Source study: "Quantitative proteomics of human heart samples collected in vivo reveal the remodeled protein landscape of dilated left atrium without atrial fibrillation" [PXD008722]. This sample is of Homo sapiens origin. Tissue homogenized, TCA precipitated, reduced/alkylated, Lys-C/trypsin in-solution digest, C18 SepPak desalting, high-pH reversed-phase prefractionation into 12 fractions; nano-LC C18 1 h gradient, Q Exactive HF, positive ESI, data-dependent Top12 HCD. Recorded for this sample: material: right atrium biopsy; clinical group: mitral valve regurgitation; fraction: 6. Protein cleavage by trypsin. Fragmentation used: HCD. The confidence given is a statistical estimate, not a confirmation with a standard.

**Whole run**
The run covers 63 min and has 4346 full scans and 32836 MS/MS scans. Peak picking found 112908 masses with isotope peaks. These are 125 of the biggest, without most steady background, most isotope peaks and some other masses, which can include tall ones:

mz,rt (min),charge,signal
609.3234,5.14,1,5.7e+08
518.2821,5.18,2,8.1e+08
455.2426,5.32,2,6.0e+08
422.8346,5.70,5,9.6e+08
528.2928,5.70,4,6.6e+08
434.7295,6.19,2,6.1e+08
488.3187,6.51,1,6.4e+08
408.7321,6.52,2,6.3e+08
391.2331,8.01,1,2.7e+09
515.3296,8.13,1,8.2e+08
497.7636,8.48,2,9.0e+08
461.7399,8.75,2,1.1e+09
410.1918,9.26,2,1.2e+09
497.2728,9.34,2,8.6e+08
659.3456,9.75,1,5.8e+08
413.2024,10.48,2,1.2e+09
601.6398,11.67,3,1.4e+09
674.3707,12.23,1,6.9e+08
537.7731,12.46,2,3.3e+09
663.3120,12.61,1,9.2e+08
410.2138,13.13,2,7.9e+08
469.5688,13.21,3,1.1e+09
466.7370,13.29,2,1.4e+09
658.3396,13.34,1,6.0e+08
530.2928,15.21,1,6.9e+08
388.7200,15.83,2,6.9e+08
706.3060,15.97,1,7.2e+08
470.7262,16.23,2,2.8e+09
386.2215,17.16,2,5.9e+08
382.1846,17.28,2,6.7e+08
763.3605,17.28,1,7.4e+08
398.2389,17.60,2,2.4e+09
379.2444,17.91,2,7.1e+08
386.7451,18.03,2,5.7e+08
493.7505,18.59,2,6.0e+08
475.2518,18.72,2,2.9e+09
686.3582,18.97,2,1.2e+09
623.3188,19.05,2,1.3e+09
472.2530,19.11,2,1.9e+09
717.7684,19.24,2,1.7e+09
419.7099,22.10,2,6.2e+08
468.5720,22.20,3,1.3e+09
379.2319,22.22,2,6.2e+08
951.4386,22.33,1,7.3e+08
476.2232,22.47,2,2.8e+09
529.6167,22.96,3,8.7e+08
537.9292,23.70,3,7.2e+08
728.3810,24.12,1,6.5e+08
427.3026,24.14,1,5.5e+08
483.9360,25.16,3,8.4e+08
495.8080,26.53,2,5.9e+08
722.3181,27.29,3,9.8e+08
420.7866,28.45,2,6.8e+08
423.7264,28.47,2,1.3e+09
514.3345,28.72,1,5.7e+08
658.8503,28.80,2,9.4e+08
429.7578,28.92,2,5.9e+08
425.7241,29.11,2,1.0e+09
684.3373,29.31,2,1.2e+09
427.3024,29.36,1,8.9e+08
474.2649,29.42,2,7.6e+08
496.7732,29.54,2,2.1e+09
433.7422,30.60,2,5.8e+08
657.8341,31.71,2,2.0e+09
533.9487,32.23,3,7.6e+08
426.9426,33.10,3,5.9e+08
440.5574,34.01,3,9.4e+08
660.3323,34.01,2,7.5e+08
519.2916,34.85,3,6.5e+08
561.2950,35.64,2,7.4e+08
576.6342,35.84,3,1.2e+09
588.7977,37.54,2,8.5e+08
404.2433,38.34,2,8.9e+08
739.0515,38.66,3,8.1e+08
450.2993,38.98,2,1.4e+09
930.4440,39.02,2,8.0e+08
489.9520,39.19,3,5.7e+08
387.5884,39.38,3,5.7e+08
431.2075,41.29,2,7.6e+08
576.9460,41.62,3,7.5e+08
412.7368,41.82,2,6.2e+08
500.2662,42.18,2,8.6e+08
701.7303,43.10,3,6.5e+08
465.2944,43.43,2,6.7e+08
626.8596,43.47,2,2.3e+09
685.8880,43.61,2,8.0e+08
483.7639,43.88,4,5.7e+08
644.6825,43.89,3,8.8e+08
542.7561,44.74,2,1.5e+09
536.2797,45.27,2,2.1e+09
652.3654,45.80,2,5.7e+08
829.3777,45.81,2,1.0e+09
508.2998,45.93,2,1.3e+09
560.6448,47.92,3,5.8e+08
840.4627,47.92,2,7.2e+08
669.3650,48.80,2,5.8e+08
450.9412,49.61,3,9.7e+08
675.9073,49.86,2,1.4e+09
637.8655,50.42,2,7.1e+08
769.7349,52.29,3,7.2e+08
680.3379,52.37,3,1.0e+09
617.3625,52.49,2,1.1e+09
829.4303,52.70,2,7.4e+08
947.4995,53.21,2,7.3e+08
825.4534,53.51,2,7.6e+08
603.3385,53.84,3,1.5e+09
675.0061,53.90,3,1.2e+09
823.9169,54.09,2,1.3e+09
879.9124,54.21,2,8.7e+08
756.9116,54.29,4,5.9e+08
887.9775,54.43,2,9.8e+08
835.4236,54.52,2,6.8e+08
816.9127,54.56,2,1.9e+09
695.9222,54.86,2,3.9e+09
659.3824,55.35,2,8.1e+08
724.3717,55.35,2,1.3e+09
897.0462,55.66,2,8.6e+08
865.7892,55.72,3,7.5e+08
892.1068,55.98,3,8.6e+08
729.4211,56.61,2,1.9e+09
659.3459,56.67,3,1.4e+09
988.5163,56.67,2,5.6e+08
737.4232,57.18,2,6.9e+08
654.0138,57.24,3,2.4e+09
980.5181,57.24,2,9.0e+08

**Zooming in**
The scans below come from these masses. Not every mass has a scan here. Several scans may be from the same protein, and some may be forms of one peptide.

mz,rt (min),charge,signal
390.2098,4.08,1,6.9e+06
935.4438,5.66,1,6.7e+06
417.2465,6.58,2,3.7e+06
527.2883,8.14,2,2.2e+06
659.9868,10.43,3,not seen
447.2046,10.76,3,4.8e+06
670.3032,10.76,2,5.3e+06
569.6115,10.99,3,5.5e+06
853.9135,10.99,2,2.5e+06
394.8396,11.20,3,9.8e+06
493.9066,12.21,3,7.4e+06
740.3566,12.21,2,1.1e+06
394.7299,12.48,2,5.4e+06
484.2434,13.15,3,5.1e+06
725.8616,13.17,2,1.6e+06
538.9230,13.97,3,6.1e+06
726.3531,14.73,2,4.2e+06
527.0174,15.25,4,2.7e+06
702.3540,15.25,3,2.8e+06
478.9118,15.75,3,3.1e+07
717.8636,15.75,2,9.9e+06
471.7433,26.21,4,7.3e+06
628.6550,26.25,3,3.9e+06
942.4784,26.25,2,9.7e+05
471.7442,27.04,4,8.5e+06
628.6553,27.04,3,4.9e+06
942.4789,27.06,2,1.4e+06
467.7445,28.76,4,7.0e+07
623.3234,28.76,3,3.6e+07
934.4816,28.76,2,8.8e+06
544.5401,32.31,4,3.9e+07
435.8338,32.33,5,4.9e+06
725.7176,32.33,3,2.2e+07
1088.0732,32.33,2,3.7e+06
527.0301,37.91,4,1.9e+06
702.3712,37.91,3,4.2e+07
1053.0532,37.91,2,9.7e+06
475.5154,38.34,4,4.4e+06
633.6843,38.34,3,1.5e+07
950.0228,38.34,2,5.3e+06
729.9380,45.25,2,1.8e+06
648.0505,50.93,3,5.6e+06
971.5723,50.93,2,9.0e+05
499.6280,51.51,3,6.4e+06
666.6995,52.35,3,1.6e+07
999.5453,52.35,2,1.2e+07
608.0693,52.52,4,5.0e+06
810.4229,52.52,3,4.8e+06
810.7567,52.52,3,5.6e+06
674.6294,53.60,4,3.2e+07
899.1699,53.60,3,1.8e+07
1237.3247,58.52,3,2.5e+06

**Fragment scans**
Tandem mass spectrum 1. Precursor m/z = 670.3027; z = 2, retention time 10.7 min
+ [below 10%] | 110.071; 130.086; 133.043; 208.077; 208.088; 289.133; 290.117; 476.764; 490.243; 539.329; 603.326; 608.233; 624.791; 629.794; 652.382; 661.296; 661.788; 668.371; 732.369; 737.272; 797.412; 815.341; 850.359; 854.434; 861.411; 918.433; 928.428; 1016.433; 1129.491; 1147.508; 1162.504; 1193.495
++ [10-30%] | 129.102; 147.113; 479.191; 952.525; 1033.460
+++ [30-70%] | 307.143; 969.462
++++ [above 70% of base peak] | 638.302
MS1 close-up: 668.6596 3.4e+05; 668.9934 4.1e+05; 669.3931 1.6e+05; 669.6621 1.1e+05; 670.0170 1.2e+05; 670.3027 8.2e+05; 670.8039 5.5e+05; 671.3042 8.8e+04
Assigned peaks: y1 at 147.113, y2 at 307.143, y4 at 479.191, y5 at 608.233, y6 at 737.272, y7 at 850.359, b4 at 490.243, b5 at 603.326, b6 at 732.369, b7 at 861.411, b8 at 918.433, b9 at 1033.460, b10 at 1193.495, y1-18 at 129.102, y1-17 at 130.086, y2-18 at 289.133, y2-17 at 290.117, b5-64 at 539.329, b6-64 at 668.371, b7-64 at 797.412, b8-64 at 854.434, b9-64 at 969.462, b9-17 at 1016.433, b10-64 at 1129.491, prec-64(2+) at 638.302, prec-18(2+) at 661.296, prec-17(2+) at 661.788, immonium C(cam) at 133.043
Candidate: RM[Oxidation]SVIEEGDC[Carbamidomethyl]K, almost certain, 99%
From: Glycogen phosphorylase, brain form (PYGB, P11216)

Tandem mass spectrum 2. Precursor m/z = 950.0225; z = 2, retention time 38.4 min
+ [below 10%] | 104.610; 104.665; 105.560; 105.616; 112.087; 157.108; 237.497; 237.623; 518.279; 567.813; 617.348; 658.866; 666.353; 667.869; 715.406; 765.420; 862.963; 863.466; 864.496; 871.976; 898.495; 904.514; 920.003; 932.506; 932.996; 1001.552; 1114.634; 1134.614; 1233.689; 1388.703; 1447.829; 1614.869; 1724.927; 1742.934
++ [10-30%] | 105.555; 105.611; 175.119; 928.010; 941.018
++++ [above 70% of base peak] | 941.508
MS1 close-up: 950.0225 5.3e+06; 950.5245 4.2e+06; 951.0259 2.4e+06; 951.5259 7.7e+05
Assigned peaks: y1 at 175.119, y5 at 666.353, y6 at 765.420, y7 at 864.496, y8 at 1001.552, y9 at 1114.634, y11 at 1388.703, y13 at 1614.869, y14 at 1742.934, y14(2+) at 871.976, b7 at 898.495, b8(2+) at 518.279, b9 at 1134.614, b9(2+) at 567.813, b10 at 1233.689, b10(2+) at 617.348, b11(2+) at 667.869, b12 at 1447.829, b14 at 1724.927, b14(2+) at 862.963, y1-18 at 157.108, y14-17(2+) at 863.466, b11-18(2+) at 658.866, b12-18(2+) at 715.406, prec-18(2+) at 941.018, prec-17(2+) at 941.508, immonium R-17 at 112.087
Candidate: RQLLNC[Carbamidomethyl]LHVVTLYNR, almost certain, 99%
From: Glycogen phosphorylase, brain form (PYGB, P11216)

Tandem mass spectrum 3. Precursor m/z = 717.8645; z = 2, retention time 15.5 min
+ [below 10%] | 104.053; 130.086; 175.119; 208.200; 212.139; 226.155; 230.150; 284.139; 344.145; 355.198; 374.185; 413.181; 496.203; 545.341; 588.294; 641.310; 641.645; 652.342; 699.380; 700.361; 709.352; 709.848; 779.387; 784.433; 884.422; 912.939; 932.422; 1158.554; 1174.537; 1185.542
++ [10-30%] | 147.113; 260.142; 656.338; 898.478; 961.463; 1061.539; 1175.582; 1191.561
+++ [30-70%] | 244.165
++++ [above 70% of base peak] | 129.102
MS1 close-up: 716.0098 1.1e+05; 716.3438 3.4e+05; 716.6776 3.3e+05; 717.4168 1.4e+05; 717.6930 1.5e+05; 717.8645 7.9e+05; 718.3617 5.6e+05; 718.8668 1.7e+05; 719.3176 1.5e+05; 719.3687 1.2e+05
Assigned peaks: y1 at 147.113, y2 at 244.165, y5 at 656.338, y6 at 784.433, y7 at 898.478, y8 at 1061.539, y9 at 1175.582, y9(2+) at 588.294, y10(2+) at 652.342, b2 at 260.142, b3 at 374.185, b6 at 779.387, b9 at 1191.561, y1-18 at 129.102, y1-17 at 130.086, y2-18 at 226.155, y3-18 at 355.198, y9-17 at 1158.554, b9-17 at 1174.537, prec-17(2+) at 709.352, internal PW at 284.139, internal PWE at 413.181, immonium M at 104.053, prec-17(2+) isotope at 709.848
Candidate: MKNYNKPWEPK, almost certain, 99%
From: ATP synthase F(0) complex subunit 8 (MT-ATP8, P03928)

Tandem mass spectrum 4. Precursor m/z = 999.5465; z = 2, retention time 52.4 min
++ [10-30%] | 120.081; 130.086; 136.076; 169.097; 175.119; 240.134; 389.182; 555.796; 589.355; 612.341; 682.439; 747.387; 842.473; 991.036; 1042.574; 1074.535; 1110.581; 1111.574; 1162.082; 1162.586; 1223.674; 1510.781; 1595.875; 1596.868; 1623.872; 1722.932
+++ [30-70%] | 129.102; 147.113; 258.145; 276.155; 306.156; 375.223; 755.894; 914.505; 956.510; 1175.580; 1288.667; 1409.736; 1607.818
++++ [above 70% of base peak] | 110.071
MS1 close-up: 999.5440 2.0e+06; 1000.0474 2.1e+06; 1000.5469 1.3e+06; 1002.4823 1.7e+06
Assigned peaks: y1 at 147.113, y2 at 276.155, y3 at 375.223, y5 at 589.355, y10 at 1042.574, b5 at 682.439, b6 at 842.473, b7 at 956.510, b9 at 1110.581, b9(2+) at 555.796, b10 at 1223.674, b10(2+) at 612.341, b12 at 1409.736, b13 at 1510.781, b13(2+) at 755.894, b14 at 1623.872, b15 at 1722.932, y1-18 at 129.102, y1-17 at 130.086, y2-18 at 258.145, b13-17(2+) at 747.387, a14 at 1595.875, prec-17(2+) at 991.036, a14 isotope at 1596.868
Candidate: RWLLLC[Carbamidomethyl]NPGLADTIVEK, almost certain, 99%
From: Glycogen phosphorylase, brain form (PYGB, P11216)

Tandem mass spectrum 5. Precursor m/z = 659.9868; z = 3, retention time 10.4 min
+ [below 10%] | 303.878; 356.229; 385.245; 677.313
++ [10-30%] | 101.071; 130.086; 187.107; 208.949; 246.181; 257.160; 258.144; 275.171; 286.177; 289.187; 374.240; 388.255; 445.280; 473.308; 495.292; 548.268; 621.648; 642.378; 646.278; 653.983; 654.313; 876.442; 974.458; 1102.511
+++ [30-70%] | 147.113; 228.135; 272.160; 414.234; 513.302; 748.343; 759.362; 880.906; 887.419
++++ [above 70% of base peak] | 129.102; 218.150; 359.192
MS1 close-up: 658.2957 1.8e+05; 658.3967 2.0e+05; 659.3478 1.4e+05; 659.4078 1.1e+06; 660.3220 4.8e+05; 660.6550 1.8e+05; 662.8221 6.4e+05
Assigned peaks: y1 at 147.113, y2 at 218.150, y6 at 548.268, y7 at 677.313, y8 at 748.343, y9 at 876.442, y18(3+) at 621.648, b6 at 646.278, b7 at 759.362, b8 at 887.419, b9 at 974.458, b10 at 1102.511, b17(2+) at 880.906, y1-18 at 129.102, y1-17 at 130.086, prec-18(3+) at 653.983, prec-17(3+) at 654.313, immonium Q at 101.071
Candidate: N[Deamidated]RDASTLQSQKAEGTGDAK, highly likely, 95%
From: High mobility group nucleosome-binding domain-containing protein 4 (HMGN4, O00479)

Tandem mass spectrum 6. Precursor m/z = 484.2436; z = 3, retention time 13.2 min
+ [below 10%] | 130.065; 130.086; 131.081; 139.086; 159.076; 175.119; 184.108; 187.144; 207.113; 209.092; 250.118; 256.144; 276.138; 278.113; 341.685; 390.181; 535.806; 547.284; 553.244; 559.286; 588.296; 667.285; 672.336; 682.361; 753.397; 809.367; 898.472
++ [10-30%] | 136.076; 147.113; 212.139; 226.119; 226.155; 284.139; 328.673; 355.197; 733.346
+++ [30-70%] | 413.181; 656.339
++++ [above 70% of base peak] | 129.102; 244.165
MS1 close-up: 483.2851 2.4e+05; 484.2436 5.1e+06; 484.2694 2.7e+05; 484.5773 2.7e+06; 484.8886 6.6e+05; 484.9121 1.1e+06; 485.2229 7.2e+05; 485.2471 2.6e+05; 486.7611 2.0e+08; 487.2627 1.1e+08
Compared with scan 3, the neutral mass is about 15.99 Da heavier. The peaks in common include scan 3's y1, y2, y5, y7 and y9(2+). Moved by the same mass: scan 3's b2 to 276.138, b3 to 390.181.
Assigned peaks: y1 at 147.113, y2 at 244.165, y4 at 559.286, y5 at 656.339, y5(2+) at 328.673, y7 at 898.472, y9(2+) at 588.296, b2 at 276.138, b3 at 390.181, b4 at 553.244, b5 at 667.285, y1-18 at 129.102, y1-17 at 130.086, y2-18 at 226.155, y3-18 at 355.197, b2-64 at 212.139, internal NY-28 at 250.118, internal PW-28 at 256.144, internal NY at 278.113, internal PW at 284.139, internal PWE at 413.181, immonium Y at 136.076
Candidate: M[Oxidation]KNYNKPWEPK, almost certain, 99%
From: ATP synthase F(0) complex subunit 8 (MT-ATP8, P03928)

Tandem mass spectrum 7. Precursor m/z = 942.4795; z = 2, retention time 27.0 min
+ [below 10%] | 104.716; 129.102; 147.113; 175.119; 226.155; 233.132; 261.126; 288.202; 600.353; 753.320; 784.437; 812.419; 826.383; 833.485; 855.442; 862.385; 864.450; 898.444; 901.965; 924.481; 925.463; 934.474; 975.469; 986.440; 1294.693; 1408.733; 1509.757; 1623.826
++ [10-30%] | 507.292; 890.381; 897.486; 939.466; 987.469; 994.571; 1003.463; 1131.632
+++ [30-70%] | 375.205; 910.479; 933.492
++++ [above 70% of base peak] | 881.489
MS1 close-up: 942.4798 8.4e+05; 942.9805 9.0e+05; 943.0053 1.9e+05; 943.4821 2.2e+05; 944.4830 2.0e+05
Assigned peaks: y1 at 147.113, y3 at 375.205, y5 at 600.353, y7 at 784.437, y8 at 881.489, y9 at 994.571, y10 at 1131.632, y11 at 1294.693, y12 at 1408.733, y14 at 1623.826, y14(2+) at 812.419, b2 at 261.126, b6 at 753.320, b7 at 890.381, b8 at 1003.463, b13 at 1509.757, y1-18 at 129.102, b7-64 at 826.383, b8-64 at 939.466, b8-17 at 986.440, a2 at 233.132, a7 at 862.385, a8 at 975.469, prec-64(2+) at 910.479, internal PK at 226.155, internal PPSPK at 507.292
Candidate: M[Oxidation]LNTNYHLPPSPKPMK, almost certain, 99%
From: ATP synthase F(0) complex subunit 8 (MT-ATP8, P03928)

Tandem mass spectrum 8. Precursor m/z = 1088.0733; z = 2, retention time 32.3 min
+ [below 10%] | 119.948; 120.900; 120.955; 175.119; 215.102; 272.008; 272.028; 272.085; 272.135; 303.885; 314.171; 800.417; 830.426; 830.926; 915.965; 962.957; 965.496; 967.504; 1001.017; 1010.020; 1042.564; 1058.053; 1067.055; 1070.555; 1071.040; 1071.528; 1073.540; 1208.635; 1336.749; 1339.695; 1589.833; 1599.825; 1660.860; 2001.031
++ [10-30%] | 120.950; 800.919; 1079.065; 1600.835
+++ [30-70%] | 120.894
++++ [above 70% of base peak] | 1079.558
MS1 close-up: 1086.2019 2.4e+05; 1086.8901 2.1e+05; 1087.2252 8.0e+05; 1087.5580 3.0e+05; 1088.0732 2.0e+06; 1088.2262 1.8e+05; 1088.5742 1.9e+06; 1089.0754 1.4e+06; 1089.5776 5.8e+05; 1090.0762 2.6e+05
Assigned peaks: y1 at 175.119, y10 at 967.504, y13 at 1339.695, y15 at 1589.833, y16 at 1660.860, y16(2+) at 830.926, y19(2+) at 1010.020, b10 at 1208.635, b15(2+) at 830.426, b17(2+) at 915.965, b18(2+) at 965.496, b19 at 2001.031, b19(2+) at 1001.017, prec-18(2+) at 1079.065, prec-17(2+) at 1079.558
Candidate: RINMAHLC[Carbamidomethyl]VIGSHAVNGVAR, highly likely, 90%
From: Glycogen phosphorylase, brain form (PYGB, P11216)

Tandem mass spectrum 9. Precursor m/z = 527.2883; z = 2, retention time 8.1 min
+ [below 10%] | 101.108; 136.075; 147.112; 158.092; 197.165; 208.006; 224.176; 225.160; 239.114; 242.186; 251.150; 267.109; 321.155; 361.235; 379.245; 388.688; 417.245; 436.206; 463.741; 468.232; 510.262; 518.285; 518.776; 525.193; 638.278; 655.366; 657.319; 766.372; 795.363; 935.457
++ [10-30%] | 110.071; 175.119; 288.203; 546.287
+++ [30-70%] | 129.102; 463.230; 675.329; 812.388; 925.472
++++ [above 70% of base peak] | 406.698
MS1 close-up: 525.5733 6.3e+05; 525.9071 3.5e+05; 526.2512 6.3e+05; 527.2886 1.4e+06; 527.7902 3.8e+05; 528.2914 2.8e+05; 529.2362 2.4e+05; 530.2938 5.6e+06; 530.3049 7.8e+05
Assigned peaks: y1 at 175.119, y2 at 288.203, y3 at 417.245, y4 at 546.287, y5 at 675.329, y6 at 812.388, y6(2+) at 406.698, y7 at 925.472, b2 at 242.186, b3 at 379.245, b6 at 766.372, y1-17 at 158.092, y5-18 at 657.319, y6-17 at 795.363, b2-18 at 224.176, b2-17 at 225.160, b3-18 at 361.235, a1 at 101.108, prec-18(2+) at 518.285, prec-17(2+) at 518.776, internal HE-28 at 239.114, internal LH at 251.150, internal HE at 267.109, internal HEEE at 525.193, immonium H at 110.071
Candidate: KLHEEELR, almost certain, 99%
From: Peripherin (PRPH, P41219)

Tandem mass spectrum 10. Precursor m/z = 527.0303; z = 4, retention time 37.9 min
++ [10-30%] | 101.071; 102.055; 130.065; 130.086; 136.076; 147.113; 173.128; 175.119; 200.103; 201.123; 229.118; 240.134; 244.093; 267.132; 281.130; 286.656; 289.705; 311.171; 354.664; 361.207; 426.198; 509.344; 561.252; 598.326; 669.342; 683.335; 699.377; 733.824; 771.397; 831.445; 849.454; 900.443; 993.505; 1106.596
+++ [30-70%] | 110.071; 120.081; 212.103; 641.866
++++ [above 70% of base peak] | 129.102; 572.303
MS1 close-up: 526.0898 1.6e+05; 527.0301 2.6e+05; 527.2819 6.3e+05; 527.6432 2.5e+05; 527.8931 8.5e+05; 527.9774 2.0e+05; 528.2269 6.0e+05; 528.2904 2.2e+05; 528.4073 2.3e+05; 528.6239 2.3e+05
Assigned peaks: y1 at 147.113, y3 at 361.207, y5 at 572.303, y5(2+) at 286.656, y7 at 771.397, y8 at 900.443, b11 at 993.505, b12 at 1106.596, y1-18 at 129.102, y1-17 at 130.086, y6-17 at 683.335, b3-18 at 240.134, b4-18 at 311.171, internal EAQP at 426.198, immonium Q at 101.071, immonium E at 102.055, immonium H at 110.071
Candidate: GSLAAVAHAQSLVEAQPNVDK, highly likely, 90%
From: 2-oxoglutarate dehydrogenase complex component E1 (OGDH, Q02218)

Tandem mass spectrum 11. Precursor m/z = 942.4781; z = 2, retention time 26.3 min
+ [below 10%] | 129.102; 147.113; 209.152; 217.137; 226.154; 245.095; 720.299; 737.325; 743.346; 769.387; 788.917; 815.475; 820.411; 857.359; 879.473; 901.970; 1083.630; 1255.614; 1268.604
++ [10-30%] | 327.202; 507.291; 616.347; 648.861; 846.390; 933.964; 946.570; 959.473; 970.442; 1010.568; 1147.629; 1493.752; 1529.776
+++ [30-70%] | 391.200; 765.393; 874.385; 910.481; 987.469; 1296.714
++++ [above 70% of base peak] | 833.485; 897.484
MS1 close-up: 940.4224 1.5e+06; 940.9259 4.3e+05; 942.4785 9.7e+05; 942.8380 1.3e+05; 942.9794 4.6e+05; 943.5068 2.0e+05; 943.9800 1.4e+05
Assigned peaks: y1 at 147.113, y3 at 391.200, y5 at 616.347, y8 at 897.484, y9 at 1010.568, y10 at 1147.629, y14(2+) at 820.411, b6 at 737.325, b7 at 874.385, b8 at 987.469, b11 at 1268.604, b13 at 1493.752, y1-18 at 129.102, y3-64 at 327.202, y8-64 at 833.485, y8-18 at 879.473, y9-64 at 946.570, y10-64 at 1083.630, b6-17 at 720.299, b7-17 at 857.359, b8-17 at 970.442, a2 at 217.137, a7 at 846.390, a8 at 959.473, prec-64(2+) at 910.481, prec-17(2+) at 933.964, internal PK at 226.154, internal PM[Oxidation] at 245.095, internal PPSPK at 507.291
Candidate: MLNTNYHLPPSPKPM[Oxidation]K, highly likely, 90%
From: ATP synthase F(0) complex subunit 8 (MT-ATP8, P03928)

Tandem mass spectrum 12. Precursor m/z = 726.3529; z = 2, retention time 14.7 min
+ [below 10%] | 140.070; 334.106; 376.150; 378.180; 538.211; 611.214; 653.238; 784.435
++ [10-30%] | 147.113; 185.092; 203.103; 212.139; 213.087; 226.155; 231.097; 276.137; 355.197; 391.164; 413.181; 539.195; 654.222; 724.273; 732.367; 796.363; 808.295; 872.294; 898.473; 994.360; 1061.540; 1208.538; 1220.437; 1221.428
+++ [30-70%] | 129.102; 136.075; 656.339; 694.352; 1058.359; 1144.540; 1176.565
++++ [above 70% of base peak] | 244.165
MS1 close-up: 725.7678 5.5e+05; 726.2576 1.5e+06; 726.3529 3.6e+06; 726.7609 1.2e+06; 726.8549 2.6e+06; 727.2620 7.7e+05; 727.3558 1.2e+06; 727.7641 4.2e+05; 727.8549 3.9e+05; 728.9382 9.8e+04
Relative to scan 6, the neutral mass is about 0.98 Da heavier. Recurring here: that scan's b2, y1, y2, y5 and y7. Moved by the same mass: scan 6's b3 to 391.164.
Assigned peaks: y1 at 147.113, y2 at 244.165, y5 at 656.339, y6 at 784.435, y7 at 898.473, y8 at 1061.540, y9 at 1176.565, b2 at 276.137, b3 at 391.164, b6 at 796.363, b9 at 1208.538, y1-18 at 129.102, y2-18 at 226.155, y3-18 at 355.197, b2-64 at 212.139, b6-64 at 732.367, b9-64 at 1144.540, prec-64(2+) at 694.352, internal PWE at 413.181, immonium Y at 136.075
Candidate: M[Oxidation]KN[Deamidated]YNKPWEPK, almost certain, 99%
From: ATP synthase F(0) complex subunit 8 (MT-ATP8, P03928)

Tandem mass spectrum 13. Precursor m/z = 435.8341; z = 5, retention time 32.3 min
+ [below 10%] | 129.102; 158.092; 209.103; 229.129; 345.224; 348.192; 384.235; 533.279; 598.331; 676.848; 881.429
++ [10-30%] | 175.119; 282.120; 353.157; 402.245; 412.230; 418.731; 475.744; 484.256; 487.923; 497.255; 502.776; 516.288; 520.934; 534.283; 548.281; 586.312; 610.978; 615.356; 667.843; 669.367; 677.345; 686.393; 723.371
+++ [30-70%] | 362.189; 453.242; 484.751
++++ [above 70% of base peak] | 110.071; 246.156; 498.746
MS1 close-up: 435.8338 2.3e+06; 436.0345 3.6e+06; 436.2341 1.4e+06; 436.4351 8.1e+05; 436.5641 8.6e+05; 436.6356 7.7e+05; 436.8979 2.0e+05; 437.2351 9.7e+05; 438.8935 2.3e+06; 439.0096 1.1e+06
Assigned peaks: y1 at 175.119, y2 at 246.156, y3 at 345.224, y4 at 402.245, y5 at 516.288, y6 at 615.356, y7 at 686.393, y8(2+) at 412.230, y10(2+) at 484.256, b3 at 384.235, b5 at 586.312, b6 at 723.371, b6(2+) at 362.189, b7(2+) at 418.731, b8(2+) at 498.746, b9(2+) at 548.281, b12(2+) at 676.848, b13(3+) at 497.255, b14(3+) at 520.934, b17(3+) at 610.978, y1-17 at 158.092, y2-17 at 229.129, y6-17 at 598.331, y7-17 at 669.367, y10-17(2+) at 475.744, b12-18(2+) at 667.843, internal AH at 209.103, internal GSH at 282.120, internal GSHA at 353.157, immonium H at 110.071, b12(2+) isotope at 677.345
Candidate: RINMAHLC[Carbamidomethyl]VIGSHAVNGVAR, almost certain, 99%
From: Glycogen phosphorylase, brain form (PYGB, P11216)

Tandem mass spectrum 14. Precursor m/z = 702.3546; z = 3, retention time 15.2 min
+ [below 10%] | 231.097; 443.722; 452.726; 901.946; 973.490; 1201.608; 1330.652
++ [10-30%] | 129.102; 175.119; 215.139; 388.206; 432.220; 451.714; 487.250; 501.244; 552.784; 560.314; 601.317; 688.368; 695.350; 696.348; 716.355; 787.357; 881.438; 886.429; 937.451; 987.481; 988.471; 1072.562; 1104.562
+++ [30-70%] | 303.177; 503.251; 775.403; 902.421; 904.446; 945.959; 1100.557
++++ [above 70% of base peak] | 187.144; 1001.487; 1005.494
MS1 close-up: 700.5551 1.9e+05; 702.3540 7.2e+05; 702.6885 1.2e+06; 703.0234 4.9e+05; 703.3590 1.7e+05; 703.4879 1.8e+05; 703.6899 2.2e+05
Assigned peaks: y1 at 175.119, y2 at 303.177, y3 at 432.220, y4 at 560.314, y5 at 688.368, y6 at 775.403, y6(2+) at 388.206, y7 at 904.446, y7(2+) at 452.726, y8 at 1005.494, y8(2+) at 503.251, y9 at 1104.562, y9(2+) at 552.784, y12(2+) at 695.350, y15(2+) at 881.438, y16(2+) at 945.959, b2 at 215.139, b6 at 716.355, b8 at 902.421, b8(2+) at 451.714, b9 at 1001.487, b9(2+) at 501.244, b10 at 1100.557, b11 at 1201.608, b12 at 1330.652, b16(2+) at 901.946, y7-18 at 886.429, y7-18(2+) at 443.722, y8-18 at 987.481, y8-17 at 988.471, y16-17(2+) at 937.451, a2 at 187.144, a9 at 973.490, a10 at 1072.562, prec-18(3+) at 696.348, internal ET at 231.097
Candidate: TIETRN[Deamidated]GEVVTESQKEQR, almost certain, 99%
From: Peripherin (PRPH, P41219)

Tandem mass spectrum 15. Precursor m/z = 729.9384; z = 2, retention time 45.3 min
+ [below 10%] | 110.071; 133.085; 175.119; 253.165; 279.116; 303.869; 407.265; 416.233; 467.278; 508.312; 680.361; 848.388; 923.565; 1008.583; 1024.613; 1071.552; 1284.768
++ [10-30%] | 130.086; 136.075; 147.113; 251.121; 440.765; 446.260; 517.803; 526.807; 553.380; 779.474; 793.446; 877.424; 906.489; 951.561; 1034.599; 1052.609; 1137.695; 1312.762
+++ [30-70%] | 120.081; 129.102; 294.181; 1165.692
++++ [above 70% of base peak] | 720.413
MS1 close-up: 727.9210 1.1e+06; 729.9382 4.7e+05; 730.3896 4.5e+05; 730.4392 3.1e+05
Assigned peaks: y1 at 147.113, y2 at 294.181, y3 at 407.265, y4 at 508.312, y8 at 906.489, b5 at 553.380, b7 at 779.474, b8(2+) at 440.765, b9 at 951.561, b10 at 1052.609, b10(2+) at 526.807, b11 at 1165.692, b12 at 1312.762, y1-18 at 129.102, y1-17 at 130.086, b2-17 at 253.165, b9-18(2+) at 467.278, b10-18 at 1034.599, b10-18(2+) at 517.803, a9 at 923.565, a10 at 1024.613, a11 at 1137.695, a12 at 1284.768, immonium F at 120.081
Candidate: IRGIIPETATLFK, almost certain, 99%
From: Phosphatidylinositol 3-kinase catalytic subunit type 3 (PIK3C3, Q8NEB9)

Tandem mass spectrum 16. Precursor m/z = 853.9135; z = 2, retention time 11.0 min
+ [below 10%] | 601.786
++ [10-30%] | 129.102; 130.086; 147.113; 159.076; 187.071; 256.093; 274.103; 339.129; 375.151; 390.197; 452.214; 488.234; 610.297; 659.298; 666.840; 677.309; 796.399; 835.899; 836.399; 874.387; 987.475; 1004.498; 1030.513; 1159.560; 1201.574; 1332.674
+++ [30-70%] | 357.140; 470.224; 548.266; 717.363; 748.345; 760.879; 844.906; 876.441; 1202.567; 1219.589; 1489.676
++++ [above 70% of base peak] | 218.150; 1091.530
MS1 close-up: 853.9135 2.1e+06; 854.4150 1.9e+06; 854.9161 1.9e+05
Against scan 5, this peptide measures about 271.13 Da lighter. Shared peaks include that scan's y1, y2, y6, y7, y8 and y9. Shifted by that mass: that scan's b6 to 375.151 (b4 here), b7 to 488.234 (b5 here).
Assigned peaks: y1 at 147.113, y2 at 218.150, y4 at 390.197, y6 at 548.266, y7 at 677.309, y8 at 748.345, y9 at 876.441, y10 at 1004.498, y11 at 1091.530, y12 at 1219.589, y12(2+) at 610.297, y13 at 1332.674, y13(2+) at 666.840, y14(2+) at 717.363, y15(2+) at 760.879, y16(2+) at 796.399, b2 at 187.071, b3 at 274.103, b4 at 375.151, b5 at 488.234, b10 at 1030.513, b11 at 1159.560, b15 at 1489.676, y1-18 at 129.102, y1-17 at 130.086, y7-18 at 659.298, y10-17 at 987.475, y12-18 at 1201.574, y12-17 at 1202.567, y12-17(2+) at 601.786, b3-18 at 256.093, b4-18 at 357.140, b5-18 at 470.224, a2 at 159.076, prec-18(2+) at 844.906
Candidate: DASTLQSQKAEGTGDAK, almost certain, 99%
From: High mobility group nucleosome-binding domain-containing protein 4 (HMGN4, O00479)

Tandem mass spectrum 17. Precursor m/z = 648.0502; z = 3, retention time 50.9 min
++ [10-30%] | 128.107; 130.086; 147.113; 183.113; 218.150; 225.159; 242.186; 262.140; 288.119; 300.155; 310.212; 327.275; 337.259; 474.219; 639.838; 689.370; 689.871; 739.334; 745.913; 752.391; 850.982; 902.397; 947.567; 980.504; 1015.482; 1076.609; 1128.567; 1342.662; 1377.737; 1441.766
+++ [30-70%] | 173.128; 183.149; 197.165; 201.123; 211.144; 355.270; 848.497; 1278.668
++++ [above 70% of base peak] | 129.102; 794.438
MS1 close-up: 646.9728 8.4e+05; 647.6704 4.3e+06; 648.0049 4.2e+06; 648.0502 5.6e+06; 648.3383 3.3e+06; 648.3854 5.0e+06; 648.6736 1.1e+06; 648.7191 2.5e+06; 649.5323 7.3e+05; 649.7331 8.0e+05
Assigned peaks: y1 at 147.113, y2 at 218.150, y7 at 848.497, y8 at 947.567, y9 at 1076.609, y11 at 1278.668, y11(2+) at 639.838, y12 at 1377.737, y12(2+) at 689.370, y13(2+) at 745.913, y14(2+) at 794.438, y15(2+) at 850.982, b2 at 242.186, b3 at 355.270, y1-18 at 129.102, y1-17 at 130.086, y2-17 at 201.123, b2-17 at 225.159, b3-18 at 337.259, a3 at 327.275, internal LP-28 at 183.149, internal LP at 211.144, internal PLV at 310.212, y12(2+) isotope at 689.871
Candidate: KLLPLVSDEVFIRDVAK, almost certain, 99%
From: Glycogen phosphorylase, brain form (PYGB, P11216)

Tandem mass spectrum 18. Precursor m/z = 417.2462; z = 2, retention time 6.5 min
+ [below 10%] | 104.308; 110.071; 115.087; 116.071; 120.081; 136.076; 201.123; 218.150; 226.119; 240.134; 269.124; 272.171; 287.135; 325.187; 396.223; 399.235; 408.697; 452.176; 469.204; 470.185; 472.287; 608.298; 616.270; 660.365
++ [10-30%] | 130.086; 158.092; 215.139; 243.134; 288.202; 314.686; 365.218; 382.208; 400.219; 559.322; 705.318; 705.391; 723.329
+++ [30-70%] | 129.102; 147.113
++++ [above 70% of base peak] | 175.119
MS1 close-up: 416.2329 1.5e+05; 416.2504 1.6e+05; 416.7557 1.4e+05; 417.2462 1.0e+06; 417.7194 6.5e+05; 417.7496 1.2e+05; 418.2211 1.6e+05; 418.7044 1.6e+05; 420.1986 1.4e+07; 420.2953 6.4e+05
Assigned peaks: y1 at 147.113, y6 at 705.391, y1-18 at 129.102, y1-17 at 130.086, immonium Y at 136.076
Candidate: KPQVAYK, more likely than not, 65%; alternatively KKTSNQK, less likely, 10%; alternatively none of these, less likely, 25%
The fragments do not clearly separate these candidates.
From: Pleckstrin homology domain-containing family A member 2 (PLEKHA2, Q9HB19), if the peptide is right

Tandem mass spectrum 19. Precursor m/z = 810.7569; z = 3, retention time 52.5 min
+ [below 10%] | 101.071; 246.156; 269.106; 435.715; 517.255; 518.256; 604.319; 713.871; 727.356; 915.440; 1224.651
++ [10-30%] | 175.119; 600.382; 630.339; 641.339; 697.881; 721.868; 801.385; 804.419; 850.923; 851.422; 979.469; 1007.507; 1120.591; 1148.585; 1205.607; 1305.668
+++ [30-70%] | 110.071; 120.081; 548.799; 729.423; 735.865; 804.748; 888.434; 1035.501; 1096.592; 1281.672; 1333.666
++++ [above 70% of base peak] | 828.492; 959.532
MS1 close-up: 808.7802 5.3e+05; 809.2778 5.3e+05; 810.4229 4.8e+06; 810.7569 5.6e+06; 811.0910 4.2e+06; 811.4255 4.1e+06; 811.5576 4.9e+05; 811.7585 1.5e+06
Assigned peaks: y1 at 175.119, y2 at 246.156, y5 at 600.382, y6 at 729.423, y7 at 828.492, y8 at 959.532, y9 at 1096.592, y9(2+) at 548.799, y10 at 1224.651, y11 at 1281.672, y11(2+) at 641.339, y12(2+) at 697.881, b4 at 517.255, b5 at 630.339, b9 at 888.434, b10 at 1035.501, b10(2+) at 518.256, b11 at 1148.585, b12 at 1205.607, b13 at 1333.666, b14(2+) at 735.865, b15(2+) at 801.385, b16(2+) at 850.923, b17(2+) at 915.440, b18(2+) at 979.469, y10-17(2+) at 604.319, b7-17 at 727.356, b9-18(2+) at 435.715, a10 at 1007.507, a11 at 1120.591, a13 at 1305.668, prec-18(3+) at 804.419, prec-17(3+) at 804.748, internal HM at 269.106, immonium Q at 101.071, immonium H at 110.071, immonium F at 120.081, b16(2+) isotope at 851.422
Candidate: RC[Carbamidomethyl]TVIGGSGFLGQHMVEQLLAR as its M+1 isotope, almost certain, 99%
From: Sterol-4-alpha-carboxylate 3-dehydrogenase, decarboxylating (NSDHL, Q15738)

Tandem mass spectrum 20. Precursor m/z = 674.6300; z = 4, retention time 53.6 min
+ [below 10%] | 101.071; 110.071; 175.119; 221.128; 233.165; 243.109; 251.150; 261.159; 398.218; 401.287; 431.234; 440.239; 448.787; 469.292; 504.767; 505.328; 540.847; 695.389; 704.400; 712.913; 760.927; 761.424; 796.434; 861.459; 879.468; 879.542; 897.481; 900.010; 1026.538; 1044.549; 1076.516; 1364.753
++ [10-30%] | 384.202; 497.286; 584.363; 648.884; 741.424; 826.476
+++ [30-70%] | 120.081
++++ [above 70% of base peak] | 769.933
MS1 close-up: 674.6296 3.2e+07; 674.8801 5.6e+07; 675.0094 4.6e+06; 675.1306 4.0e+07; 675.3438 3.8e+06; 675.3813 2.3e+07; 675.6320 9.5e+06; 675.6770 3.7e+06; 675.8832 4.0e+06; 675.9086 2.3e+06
Assigned peaks: y1 at 175.119, y3 at 401.287, y7(2+) at 448.787, y8(2+) at 505.328, y9(2+) at 540.847, y10(2+) at 584.363, y11(2+) at 648.884, y12(2+) at 712.913, y13(2+) at 741.424, y14(2+) at 769.933, y15(2+) at 826.476, y16(2+) at 900.010, b3 at 384.202, b4 at 497.286, b6 at 695.389, b7 at 796.434, b8 at 897.481, b9 at 1044.549, y7-17 at 879.542, y12-17(2+) at 704.400, y14-18(2+) at 760.927, y14-17(2+) at 761.424, b8-18 at 879.468, b8-18(2+) at 440.239, b9-18 at 1026.538, a4 at 469.292, internal FI-28 at 233.165, internal GGQ at 243.109, internal HL at 251.150, internal FI at 261.159, internal FHL at 398.218, immonium Q at 101.071, immonium H at 110.071, immonium F at 120.081
Candidate: VFHLPTTTFIGGQESALPLREIIR, almost certain, 99%
From: 2-oxoglutarate dehydrogenase complex component E1 (OGDH, Q02218)

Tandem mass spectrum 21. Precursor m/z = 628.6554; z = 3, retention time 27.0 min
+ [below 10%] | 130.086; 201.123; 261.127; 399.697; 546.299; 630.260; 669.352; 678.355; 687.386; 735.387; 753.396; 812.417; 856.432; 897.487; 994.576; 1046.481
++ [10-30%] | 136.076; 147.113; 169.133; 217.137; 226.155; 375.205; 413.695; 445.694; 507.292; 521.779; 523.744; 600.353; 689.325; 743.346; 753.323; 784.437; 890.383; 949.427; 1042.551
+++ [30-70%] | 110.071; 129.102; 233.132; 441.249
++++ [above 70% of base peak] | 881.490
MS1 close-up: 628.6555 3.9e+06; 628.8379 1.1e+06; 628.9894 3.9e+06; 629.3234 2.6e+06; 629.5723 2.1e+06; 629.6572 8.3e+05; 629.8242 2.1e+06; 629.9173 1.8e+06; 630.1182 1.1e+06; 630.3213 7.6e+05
The same neutral mass as scan 7, in a different charge state and at about the same time. The peaks in common include scan 7's b7, y1, y3, y5, y7, y8, y9 and y14(2+).
Assigned peaks: y1 at 147.113, y3 at 375.205, y5 at 600.353, y6 at 687.386, y7 at 784.437, y8 at 881.490, y8(2+) at 441.249, y9 at 994.576, y14(2+) at 812.417, b2 at 261.127, b6 at 753.323, b7 at 890.383, b7(2+) at 445.694, y1-18 at 129.102, y1-17 at 130.086, b6-64 at 689.325, a2 at 233.132, internal PK at 226.155, internal PPSPK at 507.292, immonium H at 110.071, immonium Y at 136.076
Candidate: M[Oxidation]LNTNYHLPPSPKPMK, almost certain, 99%
From: ATP synthase F(0) complex subunit 8 (MT-ATP8, P03928)

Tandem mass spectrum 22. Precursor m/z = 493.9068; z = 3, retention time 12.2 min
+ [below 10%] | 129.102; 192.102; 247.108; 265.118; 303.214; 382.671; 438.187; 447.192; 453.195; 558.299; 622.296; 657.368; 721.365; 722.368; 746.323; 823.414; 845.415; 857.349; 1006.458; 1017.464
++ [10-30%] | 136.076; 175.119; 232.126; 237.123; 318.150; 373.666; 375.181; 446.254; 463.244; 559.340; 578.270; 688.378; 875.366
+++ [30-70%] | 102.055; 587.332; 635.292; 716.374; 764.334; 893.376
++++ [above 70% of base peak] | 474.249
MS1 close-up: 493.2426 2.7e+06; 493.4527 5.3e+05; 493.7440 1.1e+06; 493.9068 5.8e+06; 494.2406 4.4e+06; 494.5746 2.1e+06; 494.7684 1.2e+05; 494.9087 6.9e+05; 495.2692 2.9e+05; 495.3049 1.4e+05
Assigned peaks: y1 at 175.119, y2 at 303.214, y3 at 463.244, y3(2+) at 232.126, y4 at 578.270, y5 at 635.292, y5(2+) at 318.150, y6 at 764.334, y6(2+) at 382.671, y7 at 893.376, y7(2+) at 447.192, y8 at 1006.458, b3 at 375.181, b4 at 474.249, b5 at 587.332, b6 at 716.374, b7 at 845.415, b9 at 1017.464, y6-18 at 746.323, y6-18(2+) at 373.666, y7-18 at 875.366, y7-18(2+) at 438.187, a4 at 446.254, a5 at 559.340, a6 at 688.378, immonium E at 102.055
Candidate: RMSVIEEGDC[Carbamidomethyl]KR, almost certain, 99%
From: Glycogen phosphorylase, brain form (PYGB, P11216)

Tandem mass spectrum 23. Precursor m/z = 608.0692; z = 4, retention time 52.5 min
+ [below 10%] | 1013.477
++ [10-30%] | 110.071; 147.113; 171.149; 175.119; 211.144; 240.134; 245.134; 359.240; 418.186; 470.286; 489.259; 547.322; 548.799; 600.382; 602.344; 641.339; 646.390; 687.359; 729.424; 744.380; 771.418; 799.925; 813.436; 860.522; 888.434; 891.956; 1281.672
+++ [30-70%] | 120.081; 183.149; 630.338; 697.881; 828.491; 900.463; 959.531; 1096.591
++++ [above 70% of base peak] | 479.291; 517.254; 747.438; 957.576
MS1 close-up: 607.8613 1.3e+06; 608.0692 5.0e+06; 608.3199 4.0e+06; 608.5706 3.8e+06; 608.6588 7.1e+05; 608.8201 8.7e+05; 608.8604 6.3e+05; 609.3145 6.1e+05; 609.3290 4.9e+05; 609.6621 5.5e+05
Assigned peaks: y1 at 175.119, y3 at 359.240, y5 at 600.382, y6 at 729.424, y7 at 828.491, y8 at 959.531, y9 at 1096.591, y9(2+) at 548.799, y11 at 1281.672, y11(2+) at 641.339, y12(2+) at 697.881, y13(2+) at 771.418, y14(2+) at 799.925, y17(2+) at 900.463, b3 at 418.186, b4 at 517.254, b5 at 630.338, b6 at 687.359, b7 at 744.380, b9 at 888.434, y17-17(2+) at 891.956, a4 at 489.259, a5 at 602.344, immonium H at 110.071, immonium F at 120.081
Candidate: RC[Carbamidomethyl]TVIGGSGFLGQHMVEQLLAR, almost certain, 99%
From: Sterol-4-alpha-carboxylate 3-dehydrogenase, decarboxylating (NSDHL, Q15738)

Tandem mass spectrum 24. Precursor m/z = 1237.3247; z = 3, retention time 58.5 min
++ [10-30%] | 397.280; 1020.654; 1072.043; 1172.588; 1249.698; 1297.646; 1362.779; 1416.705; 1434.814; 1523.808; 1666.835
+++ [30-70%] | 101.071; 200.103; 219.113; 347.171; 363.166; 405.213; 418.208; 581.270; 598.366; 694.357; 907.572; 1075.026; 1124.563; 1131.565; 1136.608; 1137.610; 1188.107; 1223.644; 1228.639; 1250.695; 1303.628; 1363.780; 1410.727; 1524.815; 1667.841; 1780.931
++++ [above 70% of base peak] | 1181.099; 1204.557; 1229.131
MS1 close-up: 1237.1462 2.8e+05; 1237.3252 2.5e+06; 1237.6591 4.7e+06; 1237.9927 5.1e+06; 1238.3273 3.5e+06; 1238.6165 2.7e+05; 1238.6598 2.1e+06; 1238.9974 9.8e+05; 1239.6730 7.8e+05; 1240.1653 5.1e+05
Assigned peaks: y11 at 1204.557, y12 at 1303.628, y13 at 1416.705, b5 at 598.366, b8 at 907.572, b9 at 1020.654, immonium Q at 101.071
Candidate: RIQSIPLVIGQFLEAVDQNTAIVGSTTGSNYYVR, about even, 60%; alternatively none of these, about even, 40%
From: 26S proteasome regulatory subunit 6B (PSMC4, P43686), if the peptide is right

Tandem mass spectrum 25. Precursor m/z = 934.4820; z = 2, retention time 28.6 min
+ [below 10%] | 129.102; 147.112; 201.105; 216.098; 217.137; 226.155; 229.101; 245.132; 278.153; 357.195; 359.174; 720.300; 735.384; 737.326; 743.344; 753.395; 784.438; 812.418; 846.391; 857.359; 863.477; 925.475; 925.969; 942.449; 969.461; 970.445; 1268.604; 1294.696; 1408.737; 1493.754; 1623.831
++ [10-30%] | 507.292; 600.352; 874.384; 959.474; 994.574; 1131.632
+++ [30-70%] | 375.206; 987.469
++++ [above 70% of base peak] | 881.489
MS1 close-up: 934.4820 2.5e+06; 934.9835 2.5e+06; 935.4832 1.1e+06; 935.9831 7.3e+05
Against scan 11, this peptide measures about 15.99 Da lighter. Recurring here: scan 11's b6, b7, b8, b11, b13 and y1. Shifted by that mass: scan 11's y3 to 375.206, y5 to 600.352, y8 to 881.489, y9 to 994.574, y10 to 1131.632.
Assigned peaks: y1 at 147.112, y2 at 278.153, y3 at 375.206, y5 at 600.352, y7 at 784.438, y8 at 881.489, y9 at 994.574, y10 at 1131.632, y11 at 1294.696, y12 at 1408.737, y14 at 1623.831, y14(2+) at 812.418, b2 at 245.132, b3 at 359.174, b6 at 737.326, b7 at 874.384, b8 at 987.469, b11 at 1268.604, b13 at 1493.754, y1-18 at 129.102, y3-18 at 357.195, y8-18 at 863.477, b6-17 at 720.300, b7-17 at 857.359, b8-18 at 969.461, b8-17 at 970.445, a2 at 217.137, a7 at 846.391, a8 at 959.474, prec-18(2+) at 925.475, prec-17(2+) at 925.969, internal PM-28 at 201.105, internal NT at 216.098, internal PK at 226.155, internal PM at 229.101, internal PPSPK at 507.292
Candidate: MLNTNYHLPPSPKPMK, almost certain, 99%
From: ATP synthase F(0) complex subunit 8 (MT-ATP8, P03928)

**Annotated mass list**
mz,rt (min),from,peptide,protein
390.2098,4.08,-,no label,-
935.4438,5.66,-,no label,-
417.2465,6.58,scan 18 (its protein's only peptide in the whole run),KPQVAYK (uncertain),"PLEKHA2, if the peptide is right (rests on one peptide)"
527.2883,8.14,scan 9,KLHEEELR,PRPH
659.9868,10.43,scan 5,N[Deamidated]RDASTLQSQKAEGTGDAK,HMGN4
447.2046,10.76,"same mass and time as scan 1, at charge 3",RM[Oxidation]SVIEEGDC[Carbamidomethyl]K,PYGB
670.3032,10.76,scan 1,RM[Oxidation]SVIEEGDC[Carbamidomethyl]K,PYGB
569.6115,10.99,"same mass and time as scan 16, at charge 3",DASTLQSQKAEGTGDAK,HMGN4
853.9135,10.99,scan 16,DASTLQSQKAEGTGDAK,HMGN4
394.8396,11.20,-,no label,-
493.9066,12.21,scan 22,RMSVIEEGDC[Carbamidomethyl]KR,PYGB
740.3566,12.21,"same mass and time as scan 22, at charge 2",RMSVIEEGDC[Carbamidomethyl]KR,PYGB
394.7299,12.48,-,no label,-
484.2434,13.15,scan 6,M[Oxidation]KNYNKPWEPK,MT-ATP8
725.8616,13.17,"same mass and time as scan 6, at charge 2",M[Oxidation]KNYNKPWEPK,MT-ATP8
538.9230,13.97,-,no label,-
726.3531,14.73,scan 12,M[Oxidation]KN[Deamidated]YNKPWEPK,MT-ATP8
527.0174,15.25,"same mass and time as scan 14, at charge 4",TIETRN[Deamidated]GEVVTESQKEQR,PRPH
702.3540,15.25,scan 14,TIETRN[Deamidated]GEVVTESQKEQR,PRPH
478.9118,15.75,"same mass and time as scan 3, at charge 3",MKNYNKPWEPK,MT-ATP8
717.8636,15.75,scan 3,MKNYNKPWEPK,MT-ATP8
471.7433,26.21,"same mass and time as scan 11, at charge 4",MLNTNYHLPPSPKPM[Oxidation]K,MT-ATP8
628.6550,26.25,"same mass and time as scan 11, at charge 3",MLNTNYHLPPSPKPM[Oxidation]K,MT-ATP8
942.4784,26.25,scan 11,MLNTNYHLPPSPKPM[Oxidation]K,MT-ATP8
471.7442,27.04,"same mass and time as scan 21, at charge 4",M[Oxidation]LNTNYHLPPSPKPMK,MT-ATP8
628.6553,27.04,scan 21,M[Oxidation]LNTNYHLPPSPKPMK,MT-ATP8
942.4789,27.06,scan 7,M[Oxidation]LNTNYHLPPSPKPMK,MT-ATP8
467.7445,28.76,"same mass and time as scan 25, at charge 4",MLNTNYHLPPSPKPMK,MT-ATP8
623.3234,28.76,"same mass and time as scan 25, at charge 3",MLNTNYHLPPSPKPMK,MT-ATP8
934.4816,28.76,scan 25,MLNTNYHLPPSPKPMK,MT-ATP8
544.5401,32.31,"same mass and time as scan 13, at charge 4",RINMAHLC[Carbamidomethyl]VIGSHAVNGVAR,PYGB
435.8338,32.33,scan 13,RINMAHLC[Carbamidomethyl]VIGSHAVNGVAR,PYGB
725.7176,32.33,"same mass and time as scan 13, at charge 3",RINMAHLC[Carbamidomethyl]VIGSHAVNGVAR,PYGB
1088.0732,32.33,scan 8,RINMAHLC[Carbamidomethyl]VIGSHAVNGVAR,PYGB
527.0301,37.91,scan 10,GSLAAVAHAQSLVEAQPNVDK,OGDH
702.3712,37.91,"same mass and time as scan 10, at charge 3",GSLAAVAHAQSLVEAQPNVDK,OGDH
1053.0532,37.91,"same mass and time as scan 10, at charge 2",GSLAAVAHAQSLVEAQPNVDK,OGDH
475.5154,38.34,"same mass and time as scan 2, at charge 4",RQLLNC[Carbamidomethyl]LHVVTLYNR,PYGB
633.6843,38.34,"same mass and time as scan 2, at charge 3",RQLLNC[Carbamidomethyl]LHVVTLYNR,PYGB
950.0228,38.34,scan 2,RQLLNC[Carbamidomethyl]LHVVTLYNR,PYGB
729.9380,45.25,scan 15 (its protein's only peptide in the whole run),IRGIIPETATLFK,PIK3C3 (rests on one peptide)
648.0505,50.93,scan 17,KLLPLVSDEVFIRDVAK,PYGB
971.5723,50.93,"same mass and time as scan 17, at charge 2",KLLPLVSDEVFIRDVAK,PYGB
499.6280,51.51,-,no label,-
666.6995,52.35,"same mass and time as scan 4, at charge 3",RWLLLC[Carbamidomethyl]NPGLADTIVEK,PYGB
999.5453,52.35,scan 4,RWLLLC[Carbamidomethyl]NPGLADTIVEK,PYGB
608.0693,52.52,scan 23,RC[Carbamidomethyl]TVIGGSGFLGQHMVEQLLAR,NSDHL
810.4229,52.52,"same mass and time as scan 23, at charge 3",RC[Carbamidomethyl]TVIGGSGFLGQHMVEQLLAR,NSDHL
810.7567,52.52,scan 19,RC[Carbamidomethyl]TVIGGSGFLGQHMVEQLLAR as its M+1 isotope,NSDHL
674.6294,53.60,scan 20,VFHLPTTTFIGGQESALPLREIIR,OGDH
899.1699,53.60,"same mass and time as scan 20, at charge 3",VFHLPTTTFIGGQESALPLREIIR,OGDH
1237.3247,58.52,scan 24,RIQSIPLVIGQFLEAVDQNTAIVGSTTGSNYYVR (uncertain),"PSMC4, if the peptide is right"

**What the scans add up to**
- Scans 1, 2, 4, 8, 13, 17 and 22: 6 peptides of Glycogen phosphorylase, brain form (PYGB, P11216). These scans cover residues 428-458, 491-507, 521-537 and 576-590 of its 843 residues.
- Scans 3, 6, 7, 11, 12, 21 and 25: 2 peptides of ATP synthase F(0) complex subunit 8 (MT-ATP8, P03928). These scans cover residues 28-54 of its 68 residues.
- Scans 5 and 16: 2 peptides of High mobility group nucleosome-binding domain-containing protein 4 (HMGN4, O00479). These scans cover residues 72-90 of its 90 residues.
- Scans 9 and 14: 2 peptides of Peripherin (PRPH, P41219). These scans cover residues 230-237 and 442-459 of its 470 residues.
- Scans 10 and 20: 2 peptides of 2-oxoglutarate dehydrogenase complex component E1 (OGDH, Q02218). These scans cover residues 102-122 and 185-208 of its 1023 residues.